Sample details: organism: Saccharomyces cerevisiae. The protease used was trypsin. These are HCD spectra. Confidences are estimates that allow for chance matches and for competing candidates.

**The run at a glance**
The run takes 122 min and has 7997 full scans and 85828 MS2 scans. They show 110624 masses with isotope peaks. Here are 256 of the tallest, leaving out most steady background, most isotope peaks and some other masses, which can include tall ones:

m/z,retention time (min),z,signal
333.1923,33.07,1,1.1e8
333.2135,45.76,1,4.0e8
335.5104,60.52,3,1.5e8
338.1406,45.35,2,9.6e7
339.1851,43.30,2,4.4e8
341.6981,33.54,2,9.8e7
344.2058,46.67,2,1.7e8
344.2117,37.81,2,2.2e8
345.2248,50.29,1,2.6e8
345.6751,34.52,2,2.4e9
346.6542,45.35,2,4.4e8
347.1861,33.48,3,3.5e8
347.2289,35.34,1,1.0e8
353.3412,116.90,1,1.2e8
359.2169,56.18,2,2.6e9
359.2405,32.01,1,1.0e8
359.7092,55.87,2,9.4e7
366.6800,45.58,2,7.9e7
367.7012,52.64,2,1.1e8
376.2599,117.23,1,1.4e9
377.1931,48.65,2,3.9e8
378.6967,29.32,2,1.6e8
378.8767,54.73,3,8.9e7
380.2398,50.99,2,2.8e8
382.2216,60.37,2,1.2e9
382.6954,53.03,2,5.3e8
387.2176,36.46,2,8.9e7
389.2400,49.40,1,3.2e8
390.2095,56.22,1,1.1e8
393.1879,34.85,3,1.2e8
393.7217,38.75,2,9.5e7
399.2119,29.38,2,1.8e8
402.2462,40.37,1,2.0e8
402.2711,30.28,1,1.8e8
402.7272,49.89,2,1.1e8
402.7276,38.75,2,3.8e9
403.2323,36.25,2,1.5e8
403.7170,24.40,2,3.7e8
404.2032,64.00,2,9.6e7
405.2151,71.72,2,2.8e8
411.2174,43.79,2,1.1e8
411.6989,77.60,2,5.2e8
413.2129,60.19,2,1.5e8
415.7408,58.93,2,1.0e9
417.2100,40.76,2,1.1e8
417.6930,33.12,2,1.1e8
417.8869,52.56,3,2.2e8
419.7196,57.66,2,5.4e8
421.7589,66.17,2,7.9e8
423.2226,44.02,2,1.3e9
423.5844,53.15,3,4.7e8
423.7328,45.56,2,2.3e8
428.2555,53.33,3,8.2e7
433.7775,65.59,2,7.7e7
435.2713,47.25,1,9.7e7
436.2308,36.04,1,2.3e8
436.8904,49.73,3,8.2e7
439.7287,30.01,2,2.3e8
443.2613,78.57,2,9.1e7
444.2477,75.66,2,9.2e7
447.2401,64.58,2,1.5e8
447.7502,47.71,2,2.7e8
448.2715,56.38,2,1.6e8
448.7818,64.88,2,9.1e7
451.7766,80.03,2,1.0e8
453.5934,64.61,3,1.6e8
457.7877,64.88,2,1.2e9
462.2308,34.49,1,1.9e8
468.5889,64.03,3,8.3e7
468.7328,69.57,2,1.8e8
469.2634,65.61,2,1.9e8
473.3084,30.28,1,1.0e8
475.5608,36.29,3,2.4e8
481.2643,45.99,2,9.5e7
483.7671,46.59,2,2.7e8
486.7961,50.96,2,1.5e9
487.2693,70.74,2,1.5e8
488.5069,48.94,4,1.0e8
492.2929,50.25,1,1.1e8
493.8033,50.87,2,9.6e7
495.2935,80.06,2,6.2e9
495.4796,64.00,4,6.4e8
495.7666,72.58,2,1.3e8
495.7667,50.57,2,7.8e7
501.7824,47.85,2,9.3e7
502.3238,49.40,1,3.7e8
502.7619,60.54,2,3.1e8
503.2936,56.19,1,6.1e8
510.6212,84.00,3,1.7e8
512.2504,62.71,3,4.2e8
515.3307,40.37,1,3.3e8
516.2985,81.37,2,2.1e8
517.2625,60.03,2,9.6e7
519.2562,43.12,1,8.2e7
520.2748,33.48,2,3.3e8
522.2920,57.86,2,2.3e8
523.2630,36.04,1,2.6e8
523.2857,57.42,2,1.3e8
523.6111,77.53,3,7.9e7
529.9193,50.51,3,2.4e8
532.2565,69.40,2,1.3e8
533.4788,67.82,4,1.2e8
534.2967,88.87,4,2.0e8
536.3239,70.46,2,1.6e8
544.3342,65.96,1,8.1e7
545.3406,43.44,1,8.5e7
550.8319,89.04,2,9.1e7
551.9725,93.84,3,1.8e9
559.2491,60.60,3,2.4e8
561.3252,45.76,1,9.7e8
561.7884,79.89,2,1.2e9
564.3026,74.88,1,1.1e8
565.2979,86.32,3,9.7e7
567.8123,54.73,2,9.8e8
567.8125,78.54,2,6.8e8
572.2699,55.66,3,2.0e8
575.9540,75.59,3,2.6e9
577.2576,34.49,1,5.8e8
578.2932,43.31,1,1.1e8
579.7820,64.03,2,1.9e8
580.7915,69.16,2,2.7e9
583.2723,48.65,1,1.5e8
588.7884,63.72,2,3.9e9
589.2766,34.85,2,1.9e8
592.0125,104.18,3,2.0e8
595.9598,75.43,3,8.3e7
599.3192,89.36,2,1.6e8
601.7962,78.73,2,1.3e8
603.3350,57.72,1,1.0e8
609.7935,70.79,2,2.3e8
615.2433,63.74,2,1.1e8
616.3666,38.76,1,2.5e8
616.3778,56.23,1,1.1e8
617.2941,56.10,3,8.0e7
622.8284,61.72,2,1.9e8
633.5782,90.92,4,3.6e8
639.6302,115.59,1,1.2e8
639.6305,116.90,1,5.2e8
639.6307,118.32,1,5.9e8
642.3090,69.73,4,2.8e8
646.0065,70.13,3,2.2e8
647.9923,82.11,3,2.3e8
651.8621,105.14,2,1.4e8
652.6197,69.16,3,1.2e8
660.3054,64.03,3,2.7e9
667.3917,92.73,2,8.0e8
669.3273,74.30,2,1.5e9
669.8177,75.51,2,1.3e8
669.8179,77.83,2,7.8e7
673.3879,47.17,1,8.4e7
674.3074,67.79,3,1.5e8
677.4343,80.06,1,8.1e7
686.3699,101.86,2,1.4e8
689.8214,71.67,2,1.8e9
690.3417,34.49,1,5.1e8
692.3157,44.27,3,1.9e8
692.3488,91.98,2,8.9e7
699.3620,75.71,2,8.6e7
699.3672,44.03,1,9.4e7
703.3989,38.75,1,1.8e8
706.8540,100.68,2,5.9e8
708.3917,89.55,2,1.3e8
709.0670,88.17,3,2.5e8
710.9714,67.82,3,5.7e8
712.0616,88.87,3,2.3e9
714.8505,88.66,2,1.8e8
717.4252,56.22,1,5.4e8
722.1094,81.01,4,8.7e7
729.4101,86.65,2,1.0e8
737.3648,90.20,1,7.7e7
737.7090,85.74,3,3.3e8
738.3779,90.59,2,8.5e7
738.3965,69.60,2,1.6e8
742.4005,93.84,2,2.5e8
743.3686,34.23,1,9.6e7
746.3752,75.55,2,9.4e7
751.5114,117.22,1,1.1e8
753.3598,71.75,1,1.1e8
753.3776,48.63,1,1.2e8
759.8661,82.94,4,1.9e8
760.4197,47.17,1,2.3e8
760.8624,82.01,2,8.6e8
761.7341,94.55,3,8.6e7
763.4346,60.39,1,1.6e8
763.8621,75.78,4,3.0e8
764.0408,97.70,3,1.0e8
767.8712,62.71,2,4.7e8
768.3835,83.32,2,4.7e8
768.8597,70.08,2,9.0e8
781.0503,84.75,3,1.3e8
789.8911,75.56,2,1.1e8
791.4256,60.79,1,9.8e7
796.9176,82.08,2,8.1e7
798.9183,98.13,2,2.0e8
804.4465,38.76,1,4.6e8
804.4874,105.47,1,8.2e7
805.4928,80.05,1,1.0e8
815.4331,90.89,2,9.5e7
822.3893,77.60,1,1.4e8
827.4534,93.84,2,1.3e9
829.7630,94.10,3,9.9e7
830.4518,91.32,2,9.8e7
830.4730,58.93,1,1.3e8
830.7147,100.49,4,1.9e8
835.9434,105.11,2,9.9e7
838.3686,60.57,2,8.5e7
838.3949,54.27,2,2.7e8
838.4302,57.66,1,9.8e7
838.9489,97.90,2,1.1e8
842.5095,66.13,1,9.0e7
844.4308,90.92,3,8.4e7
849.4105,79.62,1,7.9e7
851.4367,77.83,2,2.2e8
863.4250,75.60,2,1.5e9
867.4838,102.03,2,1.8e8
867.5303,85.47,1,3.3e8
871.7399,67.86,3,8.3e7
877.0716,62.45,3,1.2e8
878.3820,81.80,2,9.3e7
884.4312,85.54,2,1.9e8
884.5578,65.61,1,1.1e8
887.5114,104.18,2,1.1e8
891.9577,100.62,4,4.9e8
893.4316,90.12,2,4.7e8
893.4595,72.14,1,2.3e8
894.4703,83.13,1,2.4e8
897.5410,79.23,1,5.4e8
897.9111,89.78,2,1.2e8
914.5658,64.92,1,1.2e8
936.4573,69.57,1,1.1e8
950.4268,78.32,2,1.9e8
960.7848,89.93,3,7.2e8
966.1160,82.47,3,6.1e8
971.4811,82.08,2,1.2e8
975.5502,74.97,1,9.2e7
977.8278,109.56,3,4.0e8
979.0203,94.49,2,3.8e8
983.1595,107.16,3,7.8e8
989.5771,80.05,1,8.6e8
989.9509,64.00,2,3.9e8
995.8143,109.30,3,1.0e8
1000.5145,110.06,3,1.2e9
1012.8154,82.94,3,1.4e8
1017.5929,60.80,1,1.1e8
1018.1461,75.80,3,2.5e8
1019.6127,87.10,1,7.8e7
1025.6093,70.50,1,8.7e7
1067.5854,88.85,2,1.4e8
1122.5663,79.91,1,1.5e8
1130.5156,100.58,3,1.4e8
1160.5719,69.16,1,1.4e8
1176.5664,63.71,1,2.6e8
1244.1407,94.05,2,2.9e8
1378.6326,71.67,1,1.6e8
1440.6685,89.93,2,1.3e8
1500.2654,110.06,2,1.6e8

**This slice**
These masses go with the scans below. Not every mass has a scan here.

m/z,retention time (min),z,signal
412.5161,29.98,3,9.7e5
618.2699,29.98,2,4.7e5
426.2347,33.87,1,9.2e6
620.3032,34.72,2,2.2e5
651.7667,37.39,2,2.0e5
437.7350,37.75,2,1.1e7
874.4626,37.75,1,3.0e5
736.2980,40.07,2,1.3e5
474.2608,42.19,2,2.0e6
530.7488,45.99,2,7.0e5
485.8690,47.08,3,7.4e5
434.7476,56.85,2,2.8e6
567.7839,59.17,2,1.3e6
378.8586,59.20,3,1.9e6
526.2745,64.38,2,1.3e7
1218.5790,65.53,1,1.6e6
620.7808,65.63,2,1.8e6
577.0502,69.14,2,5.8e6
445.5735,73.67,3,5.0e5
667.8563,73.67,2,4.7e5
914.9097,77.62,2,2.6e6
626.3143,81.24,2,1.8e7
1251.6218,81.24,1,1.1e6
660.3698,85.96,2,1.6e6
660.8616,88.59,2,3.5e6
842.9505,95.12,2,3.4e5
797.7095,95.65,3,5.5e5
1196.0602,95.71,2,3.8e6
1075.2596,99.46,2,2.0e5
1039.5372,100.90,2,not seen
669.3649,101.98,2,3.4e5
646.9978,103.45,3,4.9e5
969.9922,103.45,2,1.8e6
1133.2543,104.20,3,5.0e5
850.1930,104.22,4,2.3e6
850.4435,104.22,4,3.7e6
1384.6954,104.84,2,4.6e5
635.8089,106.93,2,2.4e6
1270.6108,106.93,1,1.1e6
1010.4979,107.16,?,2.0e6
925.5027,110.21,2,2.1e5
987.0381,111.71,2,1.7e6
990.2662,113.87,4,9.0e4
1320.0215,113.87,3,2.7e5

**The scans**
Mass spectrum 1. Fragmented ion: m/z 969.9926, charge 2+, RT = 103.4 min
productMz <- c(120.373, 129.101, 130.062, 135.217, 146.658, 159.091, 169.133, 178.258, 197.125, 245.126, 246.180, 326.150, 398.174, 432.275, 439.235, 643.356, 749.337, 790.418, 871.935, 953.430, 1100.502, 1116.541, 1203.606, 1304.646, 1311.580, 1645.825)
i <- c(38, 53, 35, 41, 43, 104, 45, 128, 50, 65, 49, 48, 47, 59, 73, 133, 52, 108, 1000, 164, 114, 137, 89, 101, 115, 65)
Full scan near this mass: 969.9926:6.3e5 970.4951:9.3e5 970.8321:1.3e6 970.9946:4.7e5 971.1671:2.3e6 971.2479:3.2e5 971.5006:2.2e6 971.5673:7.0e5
Peptide: PVPPMLTSPNDFPNWVK (good, 90%)
Fragment ions:
y(1)-18 129.101
immonium W 159.091
a(2) 169.133
b(2) 197.125
internal FP 245.126
y(2) 246.180
internal PPM 326.150
internal PPML 439.235
y(5) 643.356
y(6) 790.418
y(15)^2+ 871.935
y(9) 1116.541
y(11) 1304.646
y(14) 1645.825

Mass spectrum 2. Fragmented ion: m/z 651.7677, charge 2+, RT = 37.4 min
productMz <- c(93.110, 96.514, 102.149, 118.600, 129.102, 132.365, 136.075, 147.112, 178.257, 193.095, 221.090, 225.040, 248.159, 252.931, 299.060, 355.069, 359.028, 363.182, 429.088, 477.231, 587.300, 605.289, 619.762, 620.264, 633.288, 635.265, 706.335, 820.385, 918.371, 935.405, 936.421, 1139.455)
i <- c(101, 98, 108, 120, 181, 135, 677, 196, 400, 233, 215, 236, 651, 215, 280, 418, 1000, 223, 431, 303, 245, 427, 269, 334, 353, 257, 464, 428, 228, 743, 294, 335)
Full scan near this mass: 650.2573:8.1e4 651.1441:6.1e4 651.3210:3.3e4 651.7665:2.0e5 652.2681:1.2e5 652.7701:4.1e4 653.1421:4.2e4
Peptide: YGM(ox)DNTQNDTK (firm, 99%)
Fragment ions:
y(1)-18 129.102
immonium Y 136.075
y(1) 147.112
a(2) 193.095
b(2) 221.090
y(2) 248.159
y(3) 363.182
y(4) 477.231
y(5) 605.289
precursor-64^2+ 619.762
precursor-64^2+ M+1 620.264
y(6) 706.335
y(7) 820.385
y(8)-17 918.371
y(8) 935.405
y(10) 1139.455

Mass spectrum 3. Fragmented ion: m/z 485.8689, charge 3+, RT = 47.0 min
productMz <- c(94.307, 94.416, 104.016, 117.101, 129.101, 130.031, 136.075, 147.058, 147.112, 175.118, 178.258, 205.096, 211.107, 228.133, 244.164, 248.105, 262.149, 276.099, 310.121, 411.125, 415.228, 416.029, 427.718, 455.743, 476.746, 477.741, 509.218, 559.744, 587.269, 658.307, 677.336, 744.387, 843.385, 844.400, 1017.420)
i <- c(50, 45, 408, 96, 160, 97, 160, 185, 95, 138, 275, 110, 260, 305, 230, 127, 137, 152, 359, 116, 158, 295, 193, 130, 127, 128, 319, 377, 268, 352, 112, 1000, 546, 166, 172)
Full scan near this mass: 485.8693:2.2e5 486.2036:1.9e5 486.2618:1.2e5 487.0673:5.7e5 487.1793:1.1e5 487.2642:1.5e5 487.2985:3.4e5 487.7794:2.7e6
Peptide: C[+71.0371]YTC[+71.0371]GQAGHMSR (good, 90%)
Fragment ions:
immonium Y 136.075
a(1) 147.058
y(1) 175.118
y(2) 262.149
a(2) 310.121
y(9)^2+ 509.218
y(10)^2+ 559.744
y(5) 587.269
y(6) 658.307
y(8) 843.385
y(9) 1017.420

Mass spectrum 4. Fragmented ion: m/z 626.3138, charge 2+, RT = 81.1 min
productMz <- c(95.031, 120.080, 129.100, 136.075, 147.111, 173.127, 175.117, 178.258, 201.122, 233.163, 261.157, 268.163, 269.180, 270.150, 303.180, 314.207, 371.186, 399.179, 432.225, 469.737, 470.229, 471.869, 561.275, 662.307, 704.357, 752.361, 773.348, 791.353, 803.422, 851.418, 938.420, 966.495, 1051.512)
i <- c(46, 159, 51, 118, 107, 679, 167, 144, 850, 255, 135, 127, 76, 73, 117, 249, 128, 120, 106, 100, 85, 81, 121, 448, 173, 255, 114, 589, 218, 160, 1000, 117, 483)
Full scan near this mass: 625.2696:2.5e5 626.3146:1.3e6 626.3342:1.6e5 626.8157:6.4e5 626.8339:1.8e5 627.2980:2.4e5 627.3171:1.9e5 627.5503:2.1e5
Peptide: SLLFETEEQR (firm, 99%)
Fragment ions:
immonium F 120.080
a(2) 173.127
y(1) 175.117
b(2) 201.122
internal LF-28 233.163
internal LF 261.157
y(2) 303.180
b(3) 314.207
y(3) 432.225
y(5) 662.307
y(6)-18 773.348
y(6) 791.353
y(7) 938.420
y(8) 1051.512

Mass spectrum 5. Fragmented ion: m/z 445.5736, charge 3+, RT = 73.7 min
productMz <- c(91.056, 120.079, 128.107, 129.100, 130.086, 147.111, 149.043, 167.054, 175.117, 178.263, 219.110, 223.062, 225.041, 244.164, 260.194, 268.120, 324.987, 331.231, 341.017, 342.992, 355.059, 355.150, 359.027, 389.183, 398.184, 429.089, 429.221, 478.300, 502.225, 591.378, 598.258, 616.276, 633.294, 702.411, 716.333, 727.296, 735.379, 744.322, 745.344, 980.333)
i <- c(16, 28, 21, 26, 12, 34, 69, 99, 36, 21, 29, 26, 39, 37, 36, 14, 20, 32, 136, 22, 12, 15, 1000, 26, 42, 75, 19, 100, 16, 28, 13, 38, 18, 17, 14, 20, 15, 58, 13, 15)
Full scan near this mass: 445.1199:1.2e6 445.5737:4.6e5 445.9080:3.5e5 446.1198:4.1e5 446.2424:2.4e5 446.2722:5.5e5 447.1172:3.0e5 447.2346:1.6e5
Peptide: ERDTNQIFALK (firm, 99%)
Fragment ions:
immonium F 120.079
y(1)-18 129.100
y(1)-17 130.086
y(1) 147.111
y(2) 260.194
y(3) 331.231
y(4) 478.300
b(4) 502.225
y(5) 591.378
b(5)-18 598.258
b(5) 616.276
y(6)-17 702.411
b(6)-17 727.296
b(6) 744.322

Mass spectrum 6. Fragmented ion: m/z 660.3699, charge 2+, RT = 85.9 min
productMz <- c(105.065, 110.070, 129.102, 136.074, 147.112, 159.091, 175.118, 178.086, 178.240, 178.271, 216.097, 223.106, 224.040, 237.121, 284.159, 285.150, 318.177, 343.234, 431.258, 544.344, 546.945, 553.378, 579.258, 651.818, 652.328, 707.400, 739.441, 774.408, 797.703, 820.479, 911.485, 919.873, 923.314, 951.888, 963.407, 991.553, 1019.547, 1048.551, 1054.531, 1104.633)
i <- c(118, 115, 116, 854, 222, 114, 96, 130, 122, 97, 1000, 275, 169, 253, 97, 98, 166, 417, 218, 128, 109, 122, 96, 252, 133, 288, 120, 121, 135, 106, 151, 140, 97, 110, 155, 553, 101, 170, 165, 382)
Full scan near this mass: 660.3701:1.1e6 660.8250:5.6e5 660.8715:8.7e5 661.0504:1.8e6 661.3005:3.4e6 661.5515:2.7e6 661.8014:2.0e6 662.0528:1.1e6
Peptide: SQIGNIYLLNGK (firm, 99%)
Fragment ions:
y(1)-18 129.102
immonium Y 136.074
y(1) 147.112
b(2) 216.097
y(3) 318.177
y(4) 431.258
y(5) 544.344
y(6) 707.400
y(7) 820.479
y(9) 991.553
y(10) 1104.633

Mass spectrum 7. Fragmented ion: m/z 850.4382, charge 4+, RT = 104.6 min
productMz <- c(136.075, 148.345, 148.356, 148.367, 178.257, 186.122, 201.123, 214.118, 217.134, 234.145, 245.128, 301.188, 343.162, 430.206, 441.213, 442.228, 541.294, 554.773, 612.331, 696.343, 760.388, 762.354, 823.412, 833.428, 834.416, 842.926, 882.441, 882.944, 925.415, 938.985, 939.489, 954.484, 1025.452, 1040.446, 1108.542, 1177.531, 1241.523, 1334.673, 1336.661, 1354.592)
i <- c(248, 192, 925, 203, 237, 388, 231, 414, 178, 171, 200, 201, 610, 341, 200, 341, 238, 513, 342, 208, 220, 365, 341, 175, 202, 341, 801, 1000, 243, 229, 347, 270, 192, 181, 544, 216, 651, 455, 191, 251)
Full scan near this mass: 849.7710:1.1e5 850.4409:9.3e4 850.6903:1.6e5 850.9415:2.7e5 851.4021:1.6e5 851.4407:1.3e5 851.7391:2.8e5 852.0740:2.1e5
Peptide: SASQHAGLAGLDISTLLPFGQPVIVN(deam)DHNPNSK (speculative, 35%); alternatively none of these (fair, 65%)
Fragment ions:
y(4)-18^2+ 214.118
y(2) 234.145
internal PFGQ 430.206
b(12)^2+ 554.773
y(6) 696.343
y(14)^2+ 760.388
b(9) 823.412
y(16)^2+ 882.441
y(16)^2+ M+1 882.944
y(17)^2+ 938.985
y(17)^2+ M+1 939.489
b(12) 1108.542
y(12) 1334.673

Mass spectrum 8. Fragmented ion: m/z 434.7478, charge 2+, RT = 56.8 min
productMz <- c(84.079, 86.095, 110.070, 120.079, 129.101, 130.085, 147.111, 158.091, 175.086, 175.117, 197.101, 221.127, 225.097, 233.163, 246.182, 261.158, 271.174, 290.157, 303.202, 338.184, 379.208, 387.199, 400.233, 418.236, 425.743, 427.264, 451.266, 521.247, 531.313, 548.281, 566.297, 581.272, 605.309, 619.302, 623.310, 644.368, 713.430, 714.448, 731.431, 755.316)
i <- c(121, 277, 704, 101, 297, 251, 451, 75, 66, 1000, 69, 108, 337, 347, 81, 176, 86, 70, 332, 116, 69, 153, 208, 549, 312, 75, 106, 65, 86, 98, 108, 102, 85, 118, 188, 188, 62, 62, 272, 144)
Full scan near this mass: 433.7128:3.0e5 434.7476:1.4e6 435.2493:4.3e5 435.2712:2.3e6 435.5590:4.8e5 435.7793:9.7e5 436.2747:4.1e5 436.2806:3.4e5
Peptide: HSLLN(deam)GVK (firm, 99%)
Fragment ions:
immonium K-17 84.079
immonium L/I 86.095
immonium H 110.070
y(1)-18 129.101
y(1)-17 130.085
y(1) 147.111
a(2) 197.101
b(2) 225.097
y(2) 246.182
y(3) 303.202
b(3) 338.184
y(4) 418.236
precursor-18^2+ 425.743
b(4) 451.266
y(5) 531.313
b(5)-18 548.281
b(5) 566.297
b(6)-18 605.309
b(6) 623.310
y(7)-18 713.430
y(7) 731.431

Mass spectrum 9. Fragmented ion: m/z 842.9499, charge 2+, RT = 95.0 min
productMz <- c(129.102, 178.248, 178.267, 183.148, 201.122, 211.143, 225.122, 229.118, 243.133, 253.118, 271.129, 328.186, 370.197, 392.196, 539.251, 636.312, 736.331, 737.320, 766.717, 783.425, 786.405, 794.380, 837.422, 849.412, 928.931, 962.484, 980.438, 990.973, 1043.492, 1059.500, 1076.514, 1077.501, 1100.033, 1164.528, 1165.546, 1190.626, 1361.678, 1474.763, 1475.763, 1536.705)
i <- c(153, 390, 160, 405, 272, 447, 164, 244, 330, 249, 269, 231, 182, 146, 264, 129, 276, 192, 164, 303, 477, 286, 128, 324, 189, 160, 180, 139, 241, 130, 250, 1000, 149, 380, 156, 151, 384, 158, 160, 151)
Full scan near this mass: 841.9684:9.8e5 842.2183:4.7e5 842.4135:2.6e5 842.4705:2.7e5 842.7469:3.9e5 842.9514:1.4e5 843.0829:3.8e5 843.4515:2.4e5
Peptide: IPIGDLNIITQDNMK (firm, 99%)
Fragment ions:
y(1)-18 129.102
a(2) 183.148
b(2) 211.143
y(3) 392.196
y(6) 736.331
y(14)^2+ 786.405
y(7) 849.412
y(8) 962.484
y(9)-17 1059.500
y(12) 1361.678
y(13) 1474.763
y(13) M+1 1475.763

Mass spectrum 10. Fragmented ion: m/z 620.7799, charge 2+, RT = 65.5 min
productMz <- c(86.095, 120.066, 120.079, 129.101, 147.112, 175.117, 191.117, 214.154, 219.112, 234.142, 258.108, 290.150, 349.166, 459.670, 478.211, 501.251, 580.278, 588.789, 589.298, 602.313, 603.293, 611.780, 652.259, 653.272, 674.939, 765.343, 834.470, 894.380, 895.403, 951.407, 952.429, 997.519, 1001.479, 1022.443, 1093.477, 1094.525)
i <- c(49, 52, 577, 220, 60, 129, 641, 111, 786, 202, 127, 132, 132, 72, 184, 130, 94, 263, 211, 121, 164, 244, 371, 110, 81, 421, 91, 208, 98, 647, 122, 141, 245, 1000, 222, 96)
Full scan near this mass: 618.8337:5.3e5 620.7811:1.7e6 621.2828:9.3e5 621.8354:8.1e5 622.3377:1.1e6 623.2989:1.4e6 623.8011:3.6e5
Peptide: FAAGELC[+71.0371]EDSK (good, 90%)
Fragment ions:
immonium L/I 86.095
immonium F 120.079
y(1)-18 129.101
y(1) 147.112
a(2) 191.117
b(2) 219.112
y(2) 234.142
internal AGE 258.108
b(3) 290.150
y(3) 349.166
y(4) 478.211
b(6) 589.298
precursor-18^2+ 611.780
y(5) 652.259
y(6) 765.343
y(7) 894.380
y(8) 951.407
y(9) 1022.443
y(10) 1093.477

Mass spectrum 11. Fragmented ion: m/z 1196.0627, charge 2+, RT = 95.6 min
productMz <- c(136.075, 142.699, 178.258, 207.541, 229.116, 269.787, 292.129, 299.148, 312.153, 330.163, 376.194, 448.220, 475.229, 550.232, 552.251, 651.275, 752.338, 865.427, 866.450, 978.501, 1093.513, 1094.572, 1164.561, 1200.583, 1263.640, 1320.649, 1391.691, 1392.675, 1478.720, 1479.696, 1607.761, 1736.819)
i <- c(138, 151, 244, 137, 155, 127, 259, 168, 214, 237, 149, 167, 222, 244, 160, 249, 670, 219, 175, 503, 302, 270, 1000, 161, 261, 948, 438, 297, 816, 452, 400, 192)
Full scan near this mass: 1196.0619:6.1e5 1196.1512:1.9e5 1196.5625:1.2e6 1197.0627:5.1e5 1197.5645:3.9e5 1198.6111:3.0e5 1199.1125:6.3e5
Peptide: VETYYQESAGVADLITTC[+71.0371]SGGR (good, 90%)
Fragment ions:
immonium Y 136.075
b(2) 229.116
internal YQ 292.129
b(3)-18 312.153
b(3) 330.163
y(4) 376.194
y(5) 550.232
y(7) 752.338
y(8) 865.427
y(9) 978.501
y(10) 1093.513
y(11) 1164.561
y(12) 1263.640
y(13) 1320.649
y(14) 1391.691
y(15) 1478.720
y(16) 1607.761

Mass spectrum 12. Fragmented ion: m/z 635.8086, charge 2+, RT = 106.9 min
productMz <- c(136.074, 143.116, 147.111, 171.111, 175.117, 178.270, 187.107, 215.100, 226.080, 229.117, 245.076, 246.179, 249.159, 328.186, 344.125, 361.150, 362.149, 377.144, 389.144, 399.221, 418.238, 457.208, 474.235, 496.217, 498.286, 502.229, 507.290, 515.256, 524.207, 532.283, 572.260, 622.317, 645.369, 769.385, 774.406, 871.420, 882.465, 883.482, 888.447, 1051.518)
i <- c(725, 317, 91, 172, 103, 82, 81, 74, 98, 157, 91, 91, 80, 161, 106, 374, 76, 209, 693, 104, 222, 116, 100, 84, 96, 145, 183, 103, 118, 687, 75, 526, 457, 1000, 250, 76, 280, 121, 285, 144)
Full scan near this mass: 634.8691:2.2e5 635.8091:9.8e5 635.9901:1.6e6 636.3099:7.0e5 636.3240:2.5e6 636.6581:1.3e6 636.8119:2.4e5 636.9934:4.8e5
Peptide: (pyro)-QNYLFDNFVK (firm, 99%)
Fragment ions:
immonium Y 136.074
y(1) 147.111
b(2) 226.080
y(2) 246.179
a(3) 361.150
internal FDN 377.144
b(3) 389.144
a(4) 474.235
b(4) 502.229
y(4) 507.290
internal FDNF 524.207
y(5) 622.317
y(6) 769.385
y(7) 882.465

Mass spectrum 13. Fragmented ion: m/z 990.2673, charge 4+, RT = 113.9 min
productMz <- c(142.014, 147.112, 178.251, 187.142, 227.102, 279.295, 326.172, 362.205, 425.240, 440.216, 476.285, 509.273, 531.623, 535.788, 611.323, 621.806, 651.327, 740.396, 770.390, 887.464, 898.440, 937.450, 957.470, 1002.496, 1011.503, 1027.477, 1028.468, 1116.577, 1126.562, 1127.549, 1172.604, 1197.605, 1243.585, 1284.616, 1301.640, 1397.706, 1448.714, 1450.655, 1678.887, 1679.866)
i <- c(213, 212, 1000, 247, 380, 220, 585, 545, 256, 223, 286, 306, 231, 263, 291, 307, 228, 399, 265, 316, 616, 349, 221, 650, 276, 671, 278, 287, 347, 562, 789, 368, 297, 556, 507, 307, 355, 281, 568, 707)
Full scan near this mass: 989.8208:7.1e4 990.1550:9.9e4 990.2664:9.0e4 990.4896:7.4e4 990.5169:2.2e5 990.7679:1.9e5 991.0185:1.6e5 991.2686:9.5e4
Peptide: KVASNEAEQLGDLTTLANPEVVPAIISAVENQFFSQK (good, 90%)
Fragment ions:
y(1) 147.112
internal PE 227.102
internal PEV 326.172
y(3) 362.205
internal PEVV 425.240
internal NPEV 440.216
y(4) 509.273
b(10)^2+ 535.788
b(6)-18 611.323
b(12)^2+ 621.806
b(15)-18^2+ 770.390
y(7) 898.440
b(9) 957.470
y(8) 1027.477
y(9) 1126.562
b(11) 1127.549
y(10) 1197.605
y(11) 1284.616
y(12) 1397.706
y(15) 1678.887

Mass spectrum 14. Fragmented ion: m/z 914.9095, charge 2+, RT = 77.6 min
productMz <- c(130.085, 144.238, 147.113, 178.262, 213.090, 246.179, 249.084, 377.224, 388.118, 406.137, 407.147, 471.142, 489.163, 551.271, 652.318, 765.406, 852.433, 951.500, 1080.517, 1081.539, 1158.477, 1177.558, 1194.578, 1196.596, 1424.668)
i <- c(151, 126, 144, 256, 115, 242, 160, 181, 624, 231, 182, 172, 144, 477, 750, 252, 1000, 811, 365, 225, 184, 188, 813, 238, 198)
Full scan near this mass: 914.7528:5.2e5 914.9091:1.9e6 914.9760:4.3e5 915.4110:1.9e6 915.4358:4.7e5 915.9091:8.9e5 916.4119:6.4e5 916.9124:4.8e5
Peptide: EEM[+15.9949]TQNEVSITC[+71.0371]MVK (good, 90%)
Fragment ions:
y(1)-17 130.085
y(1) 147.113
y(2) 246.179
y(3) 377.224
b(3)-18 388.118
b(4)-18 489.163
y(4) 551.271
y(5) 652.318
y(6) 765.406
y(7) 852.433
y(8) 951.500
y(10)-17 1177.558
y(10) 1194.578

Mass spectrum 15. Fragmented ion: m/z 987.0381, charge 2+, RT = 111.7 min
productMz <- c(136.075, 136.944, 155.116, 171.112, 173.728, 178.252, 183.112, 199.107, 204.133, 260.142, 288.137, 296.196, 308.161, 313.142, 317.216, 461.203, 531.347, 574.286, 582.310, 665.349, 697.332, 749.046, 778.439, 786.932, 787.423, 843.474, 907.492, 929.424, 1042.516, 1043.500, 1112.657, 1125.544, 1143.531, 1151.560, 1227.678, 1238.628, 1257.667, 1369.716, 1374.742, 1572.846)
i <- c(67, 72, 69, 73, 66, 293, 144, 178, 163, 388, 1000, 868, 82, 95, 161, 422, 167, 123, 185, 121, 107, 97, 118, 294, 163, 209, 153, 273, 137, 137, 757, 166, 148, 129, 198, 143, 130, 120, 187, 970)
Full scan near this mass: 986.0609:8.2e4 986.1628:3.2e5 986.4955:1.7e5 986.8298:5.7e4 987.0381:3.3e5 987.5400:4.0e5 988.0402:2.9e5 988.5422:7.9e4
Peptide: IC[+71.0371]LPTFDPEELITLIGK (good, 90%)
Fragment ions:
internal IG 171.112
internal PT 199.107
y(2) 204.133
a(2) 260.142
b(2) 288.137
y(3) 317.216
internal PTFD 461.203
y(5) 531.347
internal PEELI 582.310
y(14)^2+ 786.932
y(15)^2+ 843.474
y(10) 1112.657
y(11) 1227.678
y(12) 1374.742
y(14) 1572.846

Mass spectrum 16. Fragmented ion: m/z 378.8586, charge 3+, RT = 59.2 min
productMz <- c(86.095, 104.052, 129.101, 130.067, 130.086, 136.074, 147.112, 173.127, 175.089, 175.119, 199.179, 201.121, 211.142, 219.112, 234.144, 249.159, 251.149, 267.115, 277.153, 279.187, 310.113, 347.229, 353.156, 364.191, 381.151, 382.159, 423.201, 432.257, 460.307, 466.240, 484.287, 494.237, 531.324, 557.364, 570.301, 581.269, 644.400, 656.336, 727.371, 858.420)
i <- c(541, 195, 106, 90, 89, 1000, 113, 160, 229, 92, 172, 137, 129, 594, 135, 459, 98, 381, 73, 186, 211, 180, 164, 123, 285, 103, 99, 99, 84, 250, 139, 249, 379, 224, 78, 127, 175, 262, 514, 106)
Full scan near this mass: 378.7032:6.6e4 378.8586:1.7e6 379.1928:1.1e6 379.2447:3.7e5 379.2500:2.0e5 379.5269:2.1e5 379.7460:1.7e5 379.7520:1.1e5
Peptide: LYMAGDHISK (firm, 99%)
Fragment ions:
immonium L/I 86.095
immonium M 104.052
y(1)-18 129.101
y(1)-17 130.086
immonium Y 136.074
y(1) 147.112
internal IS-28 173.127
internal IS 201.121
y(2) 234.144
a(2) 249.159
internal HI 251.149
b(2) 277.153
internal GDH 310.113
y(3) 347.229
y(7)^2+ 364.191
internal AGDH 381.151
internal GDHI 423.201
y(4) 484.287
y(6) 656.336
y(7) 727.371
y(8) 858.420

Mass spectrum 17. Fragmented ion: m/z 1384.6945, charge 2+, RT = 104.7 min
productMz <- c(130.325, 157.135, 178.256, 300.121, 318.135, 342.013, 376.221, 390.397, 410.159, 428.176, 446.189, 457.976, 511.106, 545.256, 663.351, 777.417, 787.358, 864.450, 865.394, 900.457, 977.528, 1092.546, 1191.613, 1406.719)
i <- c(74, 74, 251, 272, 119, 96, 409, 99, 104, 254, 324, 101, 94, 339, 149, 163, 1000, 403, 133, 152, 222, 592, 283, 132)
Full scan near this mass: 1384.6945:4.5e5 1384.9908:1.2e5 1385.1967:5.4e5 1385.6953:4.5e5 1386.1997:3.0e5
Peptide: (ac)-SSTQVGNALSSSTTTLVDLSNSTVTQK (good, 90%)
Fragment ions:
b(3)-18 300.121
b(3) 318.135
y(3) 376.221
b(4)-18 428.176
b(4) 446.189
b(5) 545.256
y(7) 777.417
b(8) 787.358
y(8) 864.450
b(9) 900.457
y(9) 977.528
y(10) 1092.546
y(11) 1191.613

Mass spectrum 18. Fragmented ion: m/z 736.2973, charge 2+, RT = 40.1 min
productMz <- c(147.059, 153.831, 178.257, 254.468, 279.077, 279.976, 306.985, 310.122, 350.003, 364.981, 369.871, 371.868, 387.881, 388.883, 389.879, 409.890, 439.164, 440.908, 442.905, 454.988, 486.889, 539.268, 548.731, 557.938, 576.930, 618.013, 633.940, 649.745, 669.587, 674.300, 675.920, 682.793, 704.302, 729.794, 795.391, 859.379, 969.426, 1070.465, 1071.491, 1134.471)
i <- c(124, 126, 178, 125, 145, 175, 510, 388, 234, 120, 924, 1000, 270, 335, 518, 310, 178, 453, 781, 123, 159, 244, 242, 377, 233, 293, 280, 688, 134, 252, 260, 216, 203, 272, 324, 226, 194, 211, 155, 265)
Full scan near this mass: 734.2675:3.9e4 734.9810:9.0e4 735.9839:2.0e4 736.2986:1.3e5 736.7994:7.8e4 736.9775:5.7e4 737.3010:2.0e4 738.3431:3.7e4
Peptide: C[+71.0371]YTC[+71.0371]GQAGHM[+15.9949]SR (good, 90%)
Fragment ions:
a(1) 147.059
a(2) 310.122
b(3) 439.164
y(5)-64 539.268
y(6) 674.300
precursor-64^2+ 704.302
y(8) 859.379
y(9)-64 969.426
y(10) 1134.471

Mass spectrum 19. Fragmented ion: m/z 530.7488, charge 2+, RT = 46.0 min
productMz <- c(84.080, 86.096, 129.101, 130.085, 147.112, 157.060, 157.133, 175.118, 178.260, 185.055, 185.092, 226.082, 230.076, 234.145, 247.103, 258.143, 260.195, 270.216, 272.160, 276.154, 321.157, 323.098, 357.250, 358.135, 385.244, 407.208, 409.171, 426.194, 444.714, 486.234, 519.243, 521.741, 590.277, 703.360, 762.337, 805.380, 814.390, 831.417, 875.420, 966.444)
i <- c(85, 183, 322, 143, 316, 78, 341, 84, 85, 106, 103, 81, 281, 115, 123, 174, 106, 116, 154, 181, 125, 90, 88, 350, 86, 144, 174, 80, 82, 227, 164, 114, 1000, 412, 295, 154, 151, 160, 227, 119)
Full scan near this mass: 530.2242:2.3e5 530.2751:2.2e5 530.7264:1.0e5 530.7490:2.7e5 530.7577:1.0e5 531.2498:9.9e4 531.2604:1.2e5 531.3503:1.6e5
Peptide: N(deam)NQIANEEK (fair, 70%); alternatively NN(deam)QIANEEK (speculative, 30%)
Fragment ions for the leading candidate:
immonium K-17 84.080
immonium L/I 86.096
y(1)-18 129.101
y(1)-17 130.085
y(1) 147.112
b(2) 230.076
y(2)-18 258.143
y(2) 276.154
b(3) 358.135
y(7)-18^2+ 407.208
y(4) 519.243
precursor-18^2+ 521.741
y(5) 590.277
y(6) 703.360
y(7)-17 814.390
y(7) 831.417

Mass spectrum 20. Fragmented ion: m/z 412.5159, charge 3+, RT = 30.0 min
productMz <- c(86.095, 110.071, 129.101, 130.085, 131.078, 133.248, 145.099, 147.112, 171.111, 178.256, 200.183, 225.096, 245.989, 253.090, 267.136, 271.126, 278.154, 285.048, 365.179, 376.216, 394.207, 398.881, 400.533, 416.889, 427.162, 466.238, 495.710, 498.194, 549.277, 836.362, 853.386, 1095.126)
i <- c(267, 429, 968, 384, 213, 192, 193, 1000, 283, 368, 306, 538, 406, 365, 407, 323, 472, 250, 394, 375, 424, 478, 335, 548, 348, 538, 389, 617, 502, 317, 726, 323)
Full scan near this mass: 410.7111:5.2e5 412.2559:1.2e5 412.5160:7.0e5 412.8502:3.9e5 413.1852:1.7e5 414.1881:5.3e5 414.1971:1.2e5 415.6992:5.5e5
Peptide: ASSHDASNTSMK (firm, 99%)
Fragment ions:
immonium H 110.071
y(1)-18 129.101
y(1)-17 130.085
y(1) 147.112
y(2) 278.154
y(3) 365.179
y(4) 466.238
y(9)^2+ 495.710
b(5) 498.194
y(8)-17 836.362
y(8) 853.386

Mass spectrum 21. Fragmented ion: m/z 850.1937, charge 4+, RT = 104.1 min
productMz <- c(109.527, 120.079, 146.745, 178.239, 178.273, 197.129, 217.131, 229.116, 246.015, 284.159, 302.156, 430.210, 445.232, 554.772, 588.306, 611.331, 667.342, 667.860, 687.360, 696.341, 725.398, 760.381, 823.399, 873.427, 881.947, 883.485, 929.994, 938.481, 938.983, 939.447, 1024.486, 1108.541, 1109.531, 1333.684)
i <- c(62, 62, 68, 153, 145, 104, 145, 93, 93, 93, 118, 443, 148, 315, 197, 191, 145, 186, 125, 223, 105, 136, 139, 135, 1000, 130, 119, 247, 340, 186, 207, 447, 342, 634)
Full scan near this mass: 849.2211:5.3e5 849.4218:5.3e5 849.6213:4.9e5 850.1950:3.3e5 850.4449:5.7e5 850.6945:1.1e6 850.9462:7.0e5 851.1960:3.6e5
Peptide: SASQHAGLAGLDISTLLPFGQPVIVNDHNPNSK (good, 90%)
Fragment ions:
immonium F 120.079
internal PV 197.129
internal LD 229.116
internal PFGQ 430.210
y(4) 445.232
b(12)^2+ 554.772
y(16)^3+ 588.306
y(12)^2+ 667.342
y(6) 696.341
b(9) 823.399
y(16)-17^2+ 873.427
y(16)^2+ 881.947
y(17)-17^2+ 929.994
y(17)^2+ 938.481
y(17)^2+ M+1 938.983
y(9) 1024.486
b(12) 1108.541
y(12) 1333.684

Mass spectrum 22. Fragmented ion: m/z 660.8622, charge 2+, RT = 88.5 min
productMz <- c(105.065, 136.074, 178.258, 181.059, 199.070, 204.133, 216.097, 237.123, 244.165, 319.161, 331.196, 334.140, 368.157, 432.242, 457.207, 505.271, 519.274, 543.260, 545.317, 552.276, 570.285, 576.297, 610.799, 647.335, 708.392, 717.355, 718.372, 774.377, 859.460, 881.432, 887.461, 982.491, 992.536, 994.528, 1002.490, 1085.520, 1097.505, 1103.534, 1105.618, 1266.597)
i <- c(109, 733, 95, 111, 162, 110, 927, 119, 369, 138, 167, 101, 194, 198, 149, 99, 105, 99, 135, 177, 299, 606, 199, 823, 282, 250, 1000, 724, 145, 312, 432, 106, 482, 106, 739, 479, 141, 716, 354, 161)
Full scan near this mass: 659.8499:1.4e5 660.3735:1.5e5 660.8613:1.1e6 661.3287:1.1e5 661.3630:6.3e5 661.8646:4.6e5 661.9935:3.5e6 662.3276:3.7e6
Relative to scan 6, this peptide measures about 0.98 Da heavier. Shared peaks include that scan's b(2). Moved by the same mass: that scan's y(3) to 319.161, y(4) to 432.242, y(6) to 708.392, y(9) to 992.536, y(10) to 1105.618.
Peptide: SQIGNIYLLN(deam)GK (firm, 99%)
Fragment ions:
immonium Y 136.074
b(2)-17 199.070
y(2) 204.133
b(2) 216.097
y(3) 319.161
y(4) 432.242
y(6) 708.392
y(9) 992.536
y(10) 1105.618

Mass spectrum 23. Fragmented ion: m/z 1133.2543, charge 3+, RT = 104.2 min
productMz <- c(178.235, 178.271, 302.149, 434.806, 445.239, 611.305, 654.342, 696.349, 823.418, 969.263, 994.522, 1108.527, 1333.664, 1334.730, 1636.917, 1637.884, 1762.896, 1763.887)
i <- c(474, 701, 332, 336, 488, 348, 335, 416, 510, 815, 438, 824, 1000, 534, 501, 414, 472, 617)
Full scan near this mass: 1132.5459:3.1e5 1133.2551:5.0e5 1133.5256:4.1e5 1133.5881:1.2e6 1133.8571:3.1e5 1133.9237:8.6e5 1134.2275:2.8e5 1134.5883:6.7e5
Same neutral mass as scan 21, at another charge and at about the same time. The peaks in common include scan 21's b(9), b(12), y(4), y(6) and y(12).
Peptide: SASQHAGLAGLDISTLLPFGQPVIVNDHNPNSK (tentative, 60%); alternatively none of these (tentative, 40%)
Fragment ions:
internal PFG 302.149
y(4) 445.239
b(13)^2+ 611.305
y(6) 696.349
b(9) 823.418
b(12) 1108.527
y(12) 1333.664
y(16) 1762.896
y(16) M+1 1763.887

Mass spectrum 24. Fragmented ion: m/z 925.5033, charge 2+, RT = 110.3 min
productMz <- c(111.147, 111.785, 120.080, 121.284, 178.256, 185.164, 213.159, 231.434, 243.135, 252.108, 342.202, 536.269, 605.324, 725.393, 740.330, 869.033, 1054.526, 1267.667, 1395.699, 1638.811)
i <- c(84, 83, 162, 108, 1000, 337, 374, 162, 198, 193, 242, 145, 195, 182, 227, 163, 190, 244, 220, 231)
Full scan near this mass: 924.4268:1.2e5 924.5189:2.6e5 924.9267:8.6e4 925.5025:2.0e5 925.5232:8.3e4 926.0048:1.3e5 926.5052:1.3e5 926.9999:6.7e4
Peptide: VIELQDLDSLMVALYK (good, 90%)
Fragment ions:
a(2) 185.164
b(2) 213.159
b(3) 342.202
y(11) 1267.667
y(12) 1395.699

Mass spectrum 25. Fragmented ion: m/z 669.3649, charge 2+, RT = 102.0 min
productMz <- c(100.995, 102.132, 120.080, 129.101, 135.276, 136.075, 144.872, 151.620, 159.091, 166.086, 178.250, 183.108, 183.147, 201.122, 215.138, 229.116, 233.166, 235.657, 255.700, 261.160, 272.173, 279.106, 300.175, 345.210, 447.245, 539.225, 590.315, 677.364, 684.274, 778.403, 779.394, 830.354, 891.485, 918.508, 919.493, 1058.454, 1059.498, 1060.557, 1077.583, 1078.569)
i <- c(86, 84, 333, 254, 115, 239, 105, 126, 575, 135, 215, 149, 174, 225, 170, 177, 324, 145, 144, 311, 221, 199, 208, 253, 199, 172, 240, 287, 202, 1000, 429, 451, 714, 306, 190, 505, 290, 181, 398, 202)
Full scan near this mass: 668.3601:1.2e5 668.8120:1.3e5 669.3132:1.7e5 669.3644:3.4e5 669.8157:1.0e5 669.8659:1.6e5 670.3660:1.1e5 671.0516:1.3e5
Peptide: FLWLTSTINSR (firm, 99%)
Fragment ions:
immonium F 120.080
immonium W 159.091
internal LT 215.138
a(2) 233.166
b(2) 261.160
b(3) 447.245
y(5) 590.315
y(6) 677.364
y(7) 778.403
y(8) 891.485
y(9)-17 1060.557
y(9) 1077.583

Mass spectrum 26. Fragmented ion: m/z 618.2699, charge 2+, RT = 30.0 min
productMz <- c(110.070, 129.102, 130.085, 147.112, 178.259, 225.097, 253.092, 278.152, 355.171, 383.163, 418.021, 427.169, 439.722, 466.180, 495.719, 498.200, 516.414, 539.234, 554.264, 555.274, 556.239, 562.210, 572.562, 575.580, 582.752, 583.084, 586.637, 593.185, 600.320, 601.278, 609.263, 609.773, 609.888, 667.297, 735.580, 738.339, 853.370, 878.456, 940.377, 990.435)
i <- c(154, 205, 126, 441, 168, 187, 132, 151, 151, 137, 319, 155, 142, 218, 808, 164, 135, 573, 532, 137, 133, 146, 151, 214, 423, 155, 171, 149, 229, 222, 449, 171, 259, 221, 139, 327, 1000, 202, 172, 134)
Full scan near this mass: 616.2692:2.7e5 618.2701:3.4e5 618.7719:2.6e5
Same neutral mass as scan 20, at another charge and at about the same time. Recurring here: that scan's b(5), y(1), y(2), y(8) and y(9)^2+.
Peptide: ASSHDASNTSMK (firm, 99%)
Fragment ions:
immonium H 110.070
y(1)-18 129.102
y(1)-17 130.085
y(1) 147.112
internal SH 225.097
internal HD 253.092
y(2) 278.152
a(4) 355.171
b(4) 383.163
b(9)-18^2+ 427.169
y(9)^2+ 495.719
b(5) 498.200
y(10)^2+ 539.234
y(11)^2+ 582.752
precursor-18^2+ 609.263
y(6) 667.297
y(7) 738.339
y(8) 853.370
b(10)-18 940.377
y(9) 990.435

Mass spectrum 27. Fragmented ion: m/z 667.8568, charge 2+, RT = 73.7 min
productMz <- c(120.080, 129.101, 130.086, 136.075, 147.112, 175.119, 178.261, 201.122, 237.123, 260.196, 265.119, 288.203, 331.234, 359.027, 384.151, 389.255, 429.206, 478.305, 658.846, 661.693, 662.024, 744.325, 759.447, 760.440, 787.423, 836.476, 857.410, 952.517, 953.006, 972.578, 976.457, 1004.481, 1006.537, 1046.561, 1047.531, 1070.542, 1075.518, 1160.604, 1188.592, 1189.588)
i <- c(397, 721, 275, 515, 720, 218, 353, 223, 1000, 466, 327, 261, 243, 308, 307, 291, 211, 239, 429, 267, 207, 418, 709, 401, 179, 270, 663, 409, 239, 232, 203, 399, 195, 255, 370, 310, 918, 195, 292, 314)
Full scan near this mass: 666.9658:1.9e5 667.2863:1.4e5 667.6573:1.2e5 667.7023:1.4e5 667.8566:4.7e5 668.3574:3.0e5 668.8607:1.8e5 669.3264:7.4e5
Same neutral mass as scan 5, in a different charge state and at about the same time. Recurring here: scan 5's b(6), y(1), y(2), y(3) and y(4).
Peptide: ERDTNQIFALK (firm, 99%)
Fragment ions:
immonium F 120.080
y(1)-18 129.101
y(1)-17 130.086
y(1) 147.112
y(2) 260.196
y(3) 331.234
b(3)-17 384.151
b(7)^2+ 429.206
y(4) 478.305
precursor-18^2+ 658.846
b(6) 744.325
b(7) 857.410
b(8) 1004.481
b(9) 1075.518
a(10) 1160.604
b(10) 1188.592
b(10) M+1 1189.588

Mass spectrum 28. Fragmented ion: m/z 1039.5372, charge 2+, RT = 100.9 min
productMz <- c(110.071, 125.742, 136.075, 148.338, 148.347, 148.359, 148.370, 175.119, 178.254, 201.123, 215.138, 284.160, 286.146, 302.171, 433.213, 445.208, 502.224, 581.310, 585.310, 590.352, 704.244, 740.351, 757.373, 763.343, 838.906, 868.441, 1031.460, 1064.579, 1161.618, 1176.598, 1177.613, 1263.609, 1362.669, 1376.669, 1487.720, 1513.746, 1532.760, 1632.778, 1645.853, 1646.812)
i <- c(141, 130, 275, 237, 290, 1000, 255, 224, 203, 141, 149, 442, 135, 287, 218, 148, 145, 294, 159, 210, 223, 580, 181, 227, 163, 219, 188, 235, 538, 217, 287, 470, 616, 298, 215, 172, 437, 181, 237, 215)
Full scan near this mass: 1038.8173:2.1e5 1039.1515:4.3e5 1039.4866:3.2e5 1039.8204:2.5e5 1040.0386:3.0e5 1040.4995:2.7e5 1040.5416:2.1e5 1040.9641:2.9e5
Peptide: TSIMLGLGETDEQITQTLK (good, 90%)
Fragment ions:
b(3)-18 284.160
b(3) 302.171
b(4) 433.213
b(6)-18 585.310
y(5) 590.352
y(10) 1176.598
y(12) 1362.669
y(14) 1532.760
y(15) 1645.853

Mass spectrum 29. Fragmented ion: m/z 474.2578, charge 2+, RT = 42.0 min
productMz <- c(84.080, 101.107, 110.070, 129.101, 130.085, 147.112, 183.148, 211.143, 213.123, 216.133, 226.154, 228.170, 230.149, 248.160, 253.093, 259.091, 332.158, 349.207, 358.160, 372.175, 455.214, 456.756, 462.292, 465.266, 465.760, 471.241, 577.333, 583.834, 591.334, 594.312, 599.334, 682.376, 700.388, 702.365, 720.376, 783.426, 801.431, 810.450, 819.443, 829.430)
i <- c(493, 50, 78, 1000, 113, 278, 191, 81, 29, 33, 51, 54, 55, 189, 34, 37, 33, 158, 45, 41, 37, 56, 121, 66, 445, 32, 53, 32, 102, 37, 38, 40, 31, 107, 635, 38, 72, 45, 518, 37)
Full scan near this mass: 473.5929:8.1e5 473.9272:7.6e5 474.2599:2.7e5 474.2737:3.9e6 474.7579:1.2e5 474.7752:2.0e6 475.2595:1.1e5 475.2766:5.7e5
Peptide: HDLHLGQK (good, 90%)
Fragment ions:
immonium K-17 84.080
immonium K 101.107
immonium H 110.070
y(1)-18 129.101
y(1)-17 130.085
y(1) 147.112
b(2) 253.093
y(7) 810.450
Likely co-fragmented peptide: KVEELTTK, 2+, precursor 474.27. Ions: b(2) 228.170, y(2) 248.160, y(3) 349.207, y(4) 462.292, y(5) 591.334, b(6) 700.388, y(6) 720.376, b(7) 801.431, y(7) 819.443

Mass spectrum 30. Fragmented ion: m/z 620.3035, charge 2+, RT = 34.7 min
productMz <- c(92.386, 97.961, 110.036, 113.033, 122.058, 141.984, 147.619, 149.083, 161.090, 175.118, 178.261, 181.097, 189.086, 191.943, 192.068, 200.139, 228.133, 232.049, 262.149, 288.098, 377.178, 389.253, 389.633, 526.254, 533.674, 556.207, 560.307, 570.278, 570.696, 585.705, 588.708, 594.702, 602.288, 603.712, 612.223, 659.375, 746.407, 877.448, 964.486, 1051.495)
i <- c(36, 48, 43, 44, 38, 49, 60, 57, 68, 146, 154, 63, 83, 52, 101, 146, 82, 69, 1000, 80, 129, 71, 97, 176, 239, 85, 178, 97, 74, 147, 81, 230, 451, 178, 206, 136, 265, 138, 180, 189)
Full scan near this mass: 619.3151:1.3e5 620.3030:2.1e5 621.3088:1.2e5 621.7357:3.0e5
Peptide: TSSSMSVGNNKK (firm, 99%)
Fragment ions:
a(2) 161.090
b(2) 189.086
y(3) 389.253
y(10)^2+ 526.254
y(5) 560.307
y(6) 659.375
y(7) 746.407
y(8) 877.448
y(9) 964.486
y(10) 1051.495

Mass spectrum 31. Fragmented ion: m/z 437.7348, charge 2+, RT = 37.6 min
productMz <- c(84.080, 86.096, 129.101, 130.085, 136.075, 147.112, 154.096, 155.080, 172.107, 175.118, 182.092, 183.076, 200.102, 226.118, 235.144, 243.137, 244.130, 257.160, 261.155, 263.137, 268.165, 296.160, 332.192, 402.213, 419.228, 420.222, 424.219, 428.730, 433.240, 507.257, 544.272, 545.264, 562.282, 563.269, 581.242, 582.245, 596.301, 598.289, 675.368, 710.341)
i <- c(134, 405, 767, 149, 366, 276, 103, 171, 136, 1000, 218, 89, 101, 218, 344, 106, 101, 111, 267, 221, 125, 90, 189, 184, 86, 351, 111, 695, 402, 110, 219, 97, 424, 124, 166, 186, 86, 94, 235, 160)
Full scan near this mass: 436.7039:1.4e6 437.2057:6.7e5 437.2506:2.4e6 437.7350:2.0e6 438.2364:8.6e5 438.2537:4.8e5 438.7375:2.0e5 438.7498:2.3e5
Peptide: QAIETANK (firm, 99%)
Fragment ions:
immonium K-17 84.080
immonium L/I 86.096
y(1)-18 129.101
y(1)-17 130.085
y(1) 147.112
a(2) 172.107
b(2)-18 182.092
b(2)-17 183.076
b(2) 200.102
y(2)-17 244.130
y(2) 261.155
b(3)-17 296.160
y(3) 332.192
b(4)-18 424.219
precursor-18^2+ 428.730
y(4) 433.240
y(5)-18 544.272
y(5) 562.282
b(6)-18 596.301
y(6) 675.368
b(7)-18 710.341

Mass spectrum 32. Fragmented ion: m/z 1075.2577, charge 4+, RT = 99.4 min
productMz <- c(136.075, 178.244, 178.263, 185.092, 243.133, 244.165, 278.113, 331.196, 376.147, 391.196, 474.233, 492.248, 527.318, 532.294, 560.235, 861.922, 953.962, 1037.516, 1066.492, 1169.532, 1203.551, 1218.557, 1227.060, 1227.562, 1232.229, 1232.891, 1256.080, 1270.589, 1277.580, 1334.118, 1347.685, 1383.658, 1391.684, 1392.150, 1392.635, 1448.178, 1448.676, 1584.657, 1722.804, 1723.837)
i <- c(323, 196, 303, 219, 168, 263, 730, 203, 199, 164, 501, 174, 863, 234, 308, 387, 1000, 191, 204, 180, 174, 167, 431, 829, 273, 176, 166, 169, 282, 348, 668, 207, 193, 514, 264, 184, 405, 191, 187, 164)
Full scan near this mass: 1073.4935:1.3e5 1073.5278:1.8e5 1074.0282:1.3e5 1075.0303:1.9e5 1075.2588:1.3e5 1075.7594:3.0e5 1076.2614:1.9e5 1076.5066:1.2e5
Peptide: YNLTISTSFDNFLDLTPSEEKESLC[+71.0371]REDAHEDPVSPK (good, 90%)
Fragment ions:
immonium Y 136.075
y(2) 244.165
b(2) 278.113
y(3) 331.196
b(3) 391.196
b(4)-18 474.233
b(4) 492.248
y(5) 527.318
y(20)-18^2+ 1169.532
y(21)-17^2+ 1218.557
y(21)^2+ 1227.060
y(21)^2+ M+1 1227.562
y(22)^2+ 1277.580
y(23)^2+ 1334.118
y(25)^2+ 1448.178
y(25)^2+ M+1 1448.676

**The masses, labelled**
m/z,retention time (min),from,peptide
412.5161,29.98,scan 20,ASSHDASNTSMK
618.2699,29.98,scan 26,ASSHDASNTSMK
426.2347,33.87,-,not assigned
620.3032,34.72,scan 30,TSSSMSVGNNKK
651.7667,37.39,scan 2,YGM(ox)DNTQNDTK
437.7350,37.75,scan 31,QAIETANK
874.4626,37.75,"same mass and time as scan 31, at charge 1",QAIETANK
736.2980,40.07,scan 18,C[+71.0371]YTC[+71.0371]GQAGHM[+15.9949]SR
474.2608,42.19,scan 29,HDLHLGQK
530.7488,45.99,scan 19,N(deam)NQIANEEK (site uncertain)
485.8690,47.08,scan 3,C[+71.0371]YTC[+71.0371]GQAGHMSR
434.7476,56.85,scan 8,HSLLN(deam)GVK
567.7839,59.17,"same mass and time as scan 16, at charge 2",LYMAGDHISK
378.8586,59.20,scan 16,LYMAGDHISK
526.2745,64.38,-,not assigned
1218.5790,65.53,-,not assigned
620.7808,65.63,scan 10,FAAGELC[+71.0371]EDSK
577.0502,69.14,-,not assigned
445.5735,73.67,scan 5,ERDTNQIFALK
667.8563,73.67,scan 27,ERDTNQIFALK
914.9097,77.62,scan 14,EEM[+15.9949]TQNEVSITC[+71.0371]MVK
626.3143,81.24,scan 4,SLLFETEEQR
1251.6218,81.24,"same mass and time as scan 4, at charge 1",SLLFETEEQR
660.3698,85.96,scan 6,SQIGNIYLLNGK
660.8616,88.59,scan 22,SQIGNIYLLN(deam)GK
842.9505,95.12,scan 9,IPIGDLNIITQDNMK
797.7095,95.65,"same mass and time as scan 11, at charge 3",VETYYQESAGVADLITTC[+71.0371]SGGR
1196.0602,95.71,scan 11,VETYYQESAGVADLITTC[+71.0371]SGGR
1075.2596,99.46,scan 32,YNLTISTSFDNFLDLTPSEEKESLC[+71.0371]REDAHEDPVSPK
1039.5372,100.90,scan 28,TSIMLGLGETDEQITQTLK
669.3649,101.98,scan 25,FLWLTSTINSR
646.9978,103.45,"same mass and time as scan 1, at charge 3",PVPPMLTSPNDFPNWVK
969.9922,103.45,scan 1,PVPPMLTSPNDFPNWVK
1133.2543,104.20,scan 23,SASQHAGLAGLDISTLLPFGQPVIVNDHNPNSK (uncertain)
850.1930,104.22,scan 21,SASQHAGLAGLDISTLLPFGQPVIVNDHNPNSK
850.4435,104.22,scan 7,SASQHAGLAGLDISTLLPFGQPVIVN(deam)DHNPNSK (only a guess)
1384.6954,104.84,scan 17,(ac)-SSTQVGNALSSSTTTLVDLSNSTVTQK
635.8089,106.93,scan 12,(pyro)-QNYLFDNFVK
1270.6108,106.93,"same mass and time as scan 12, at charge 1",(pyro)-QNYLFDNFVK
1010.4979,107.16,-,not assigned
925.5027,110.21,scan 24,VIELQDLDSLMVALYK
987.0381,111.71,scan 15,IC[+71.0371]LPTFDPEELITLIGK
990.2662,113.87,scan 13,KVASNEAEQLGDLTTLANPEVVPAIISAVENQFFSQK
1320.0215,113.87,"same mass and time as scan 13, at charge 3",KVASNEAEQLGDLTTLANPEVVPAIISAVENQFFSQK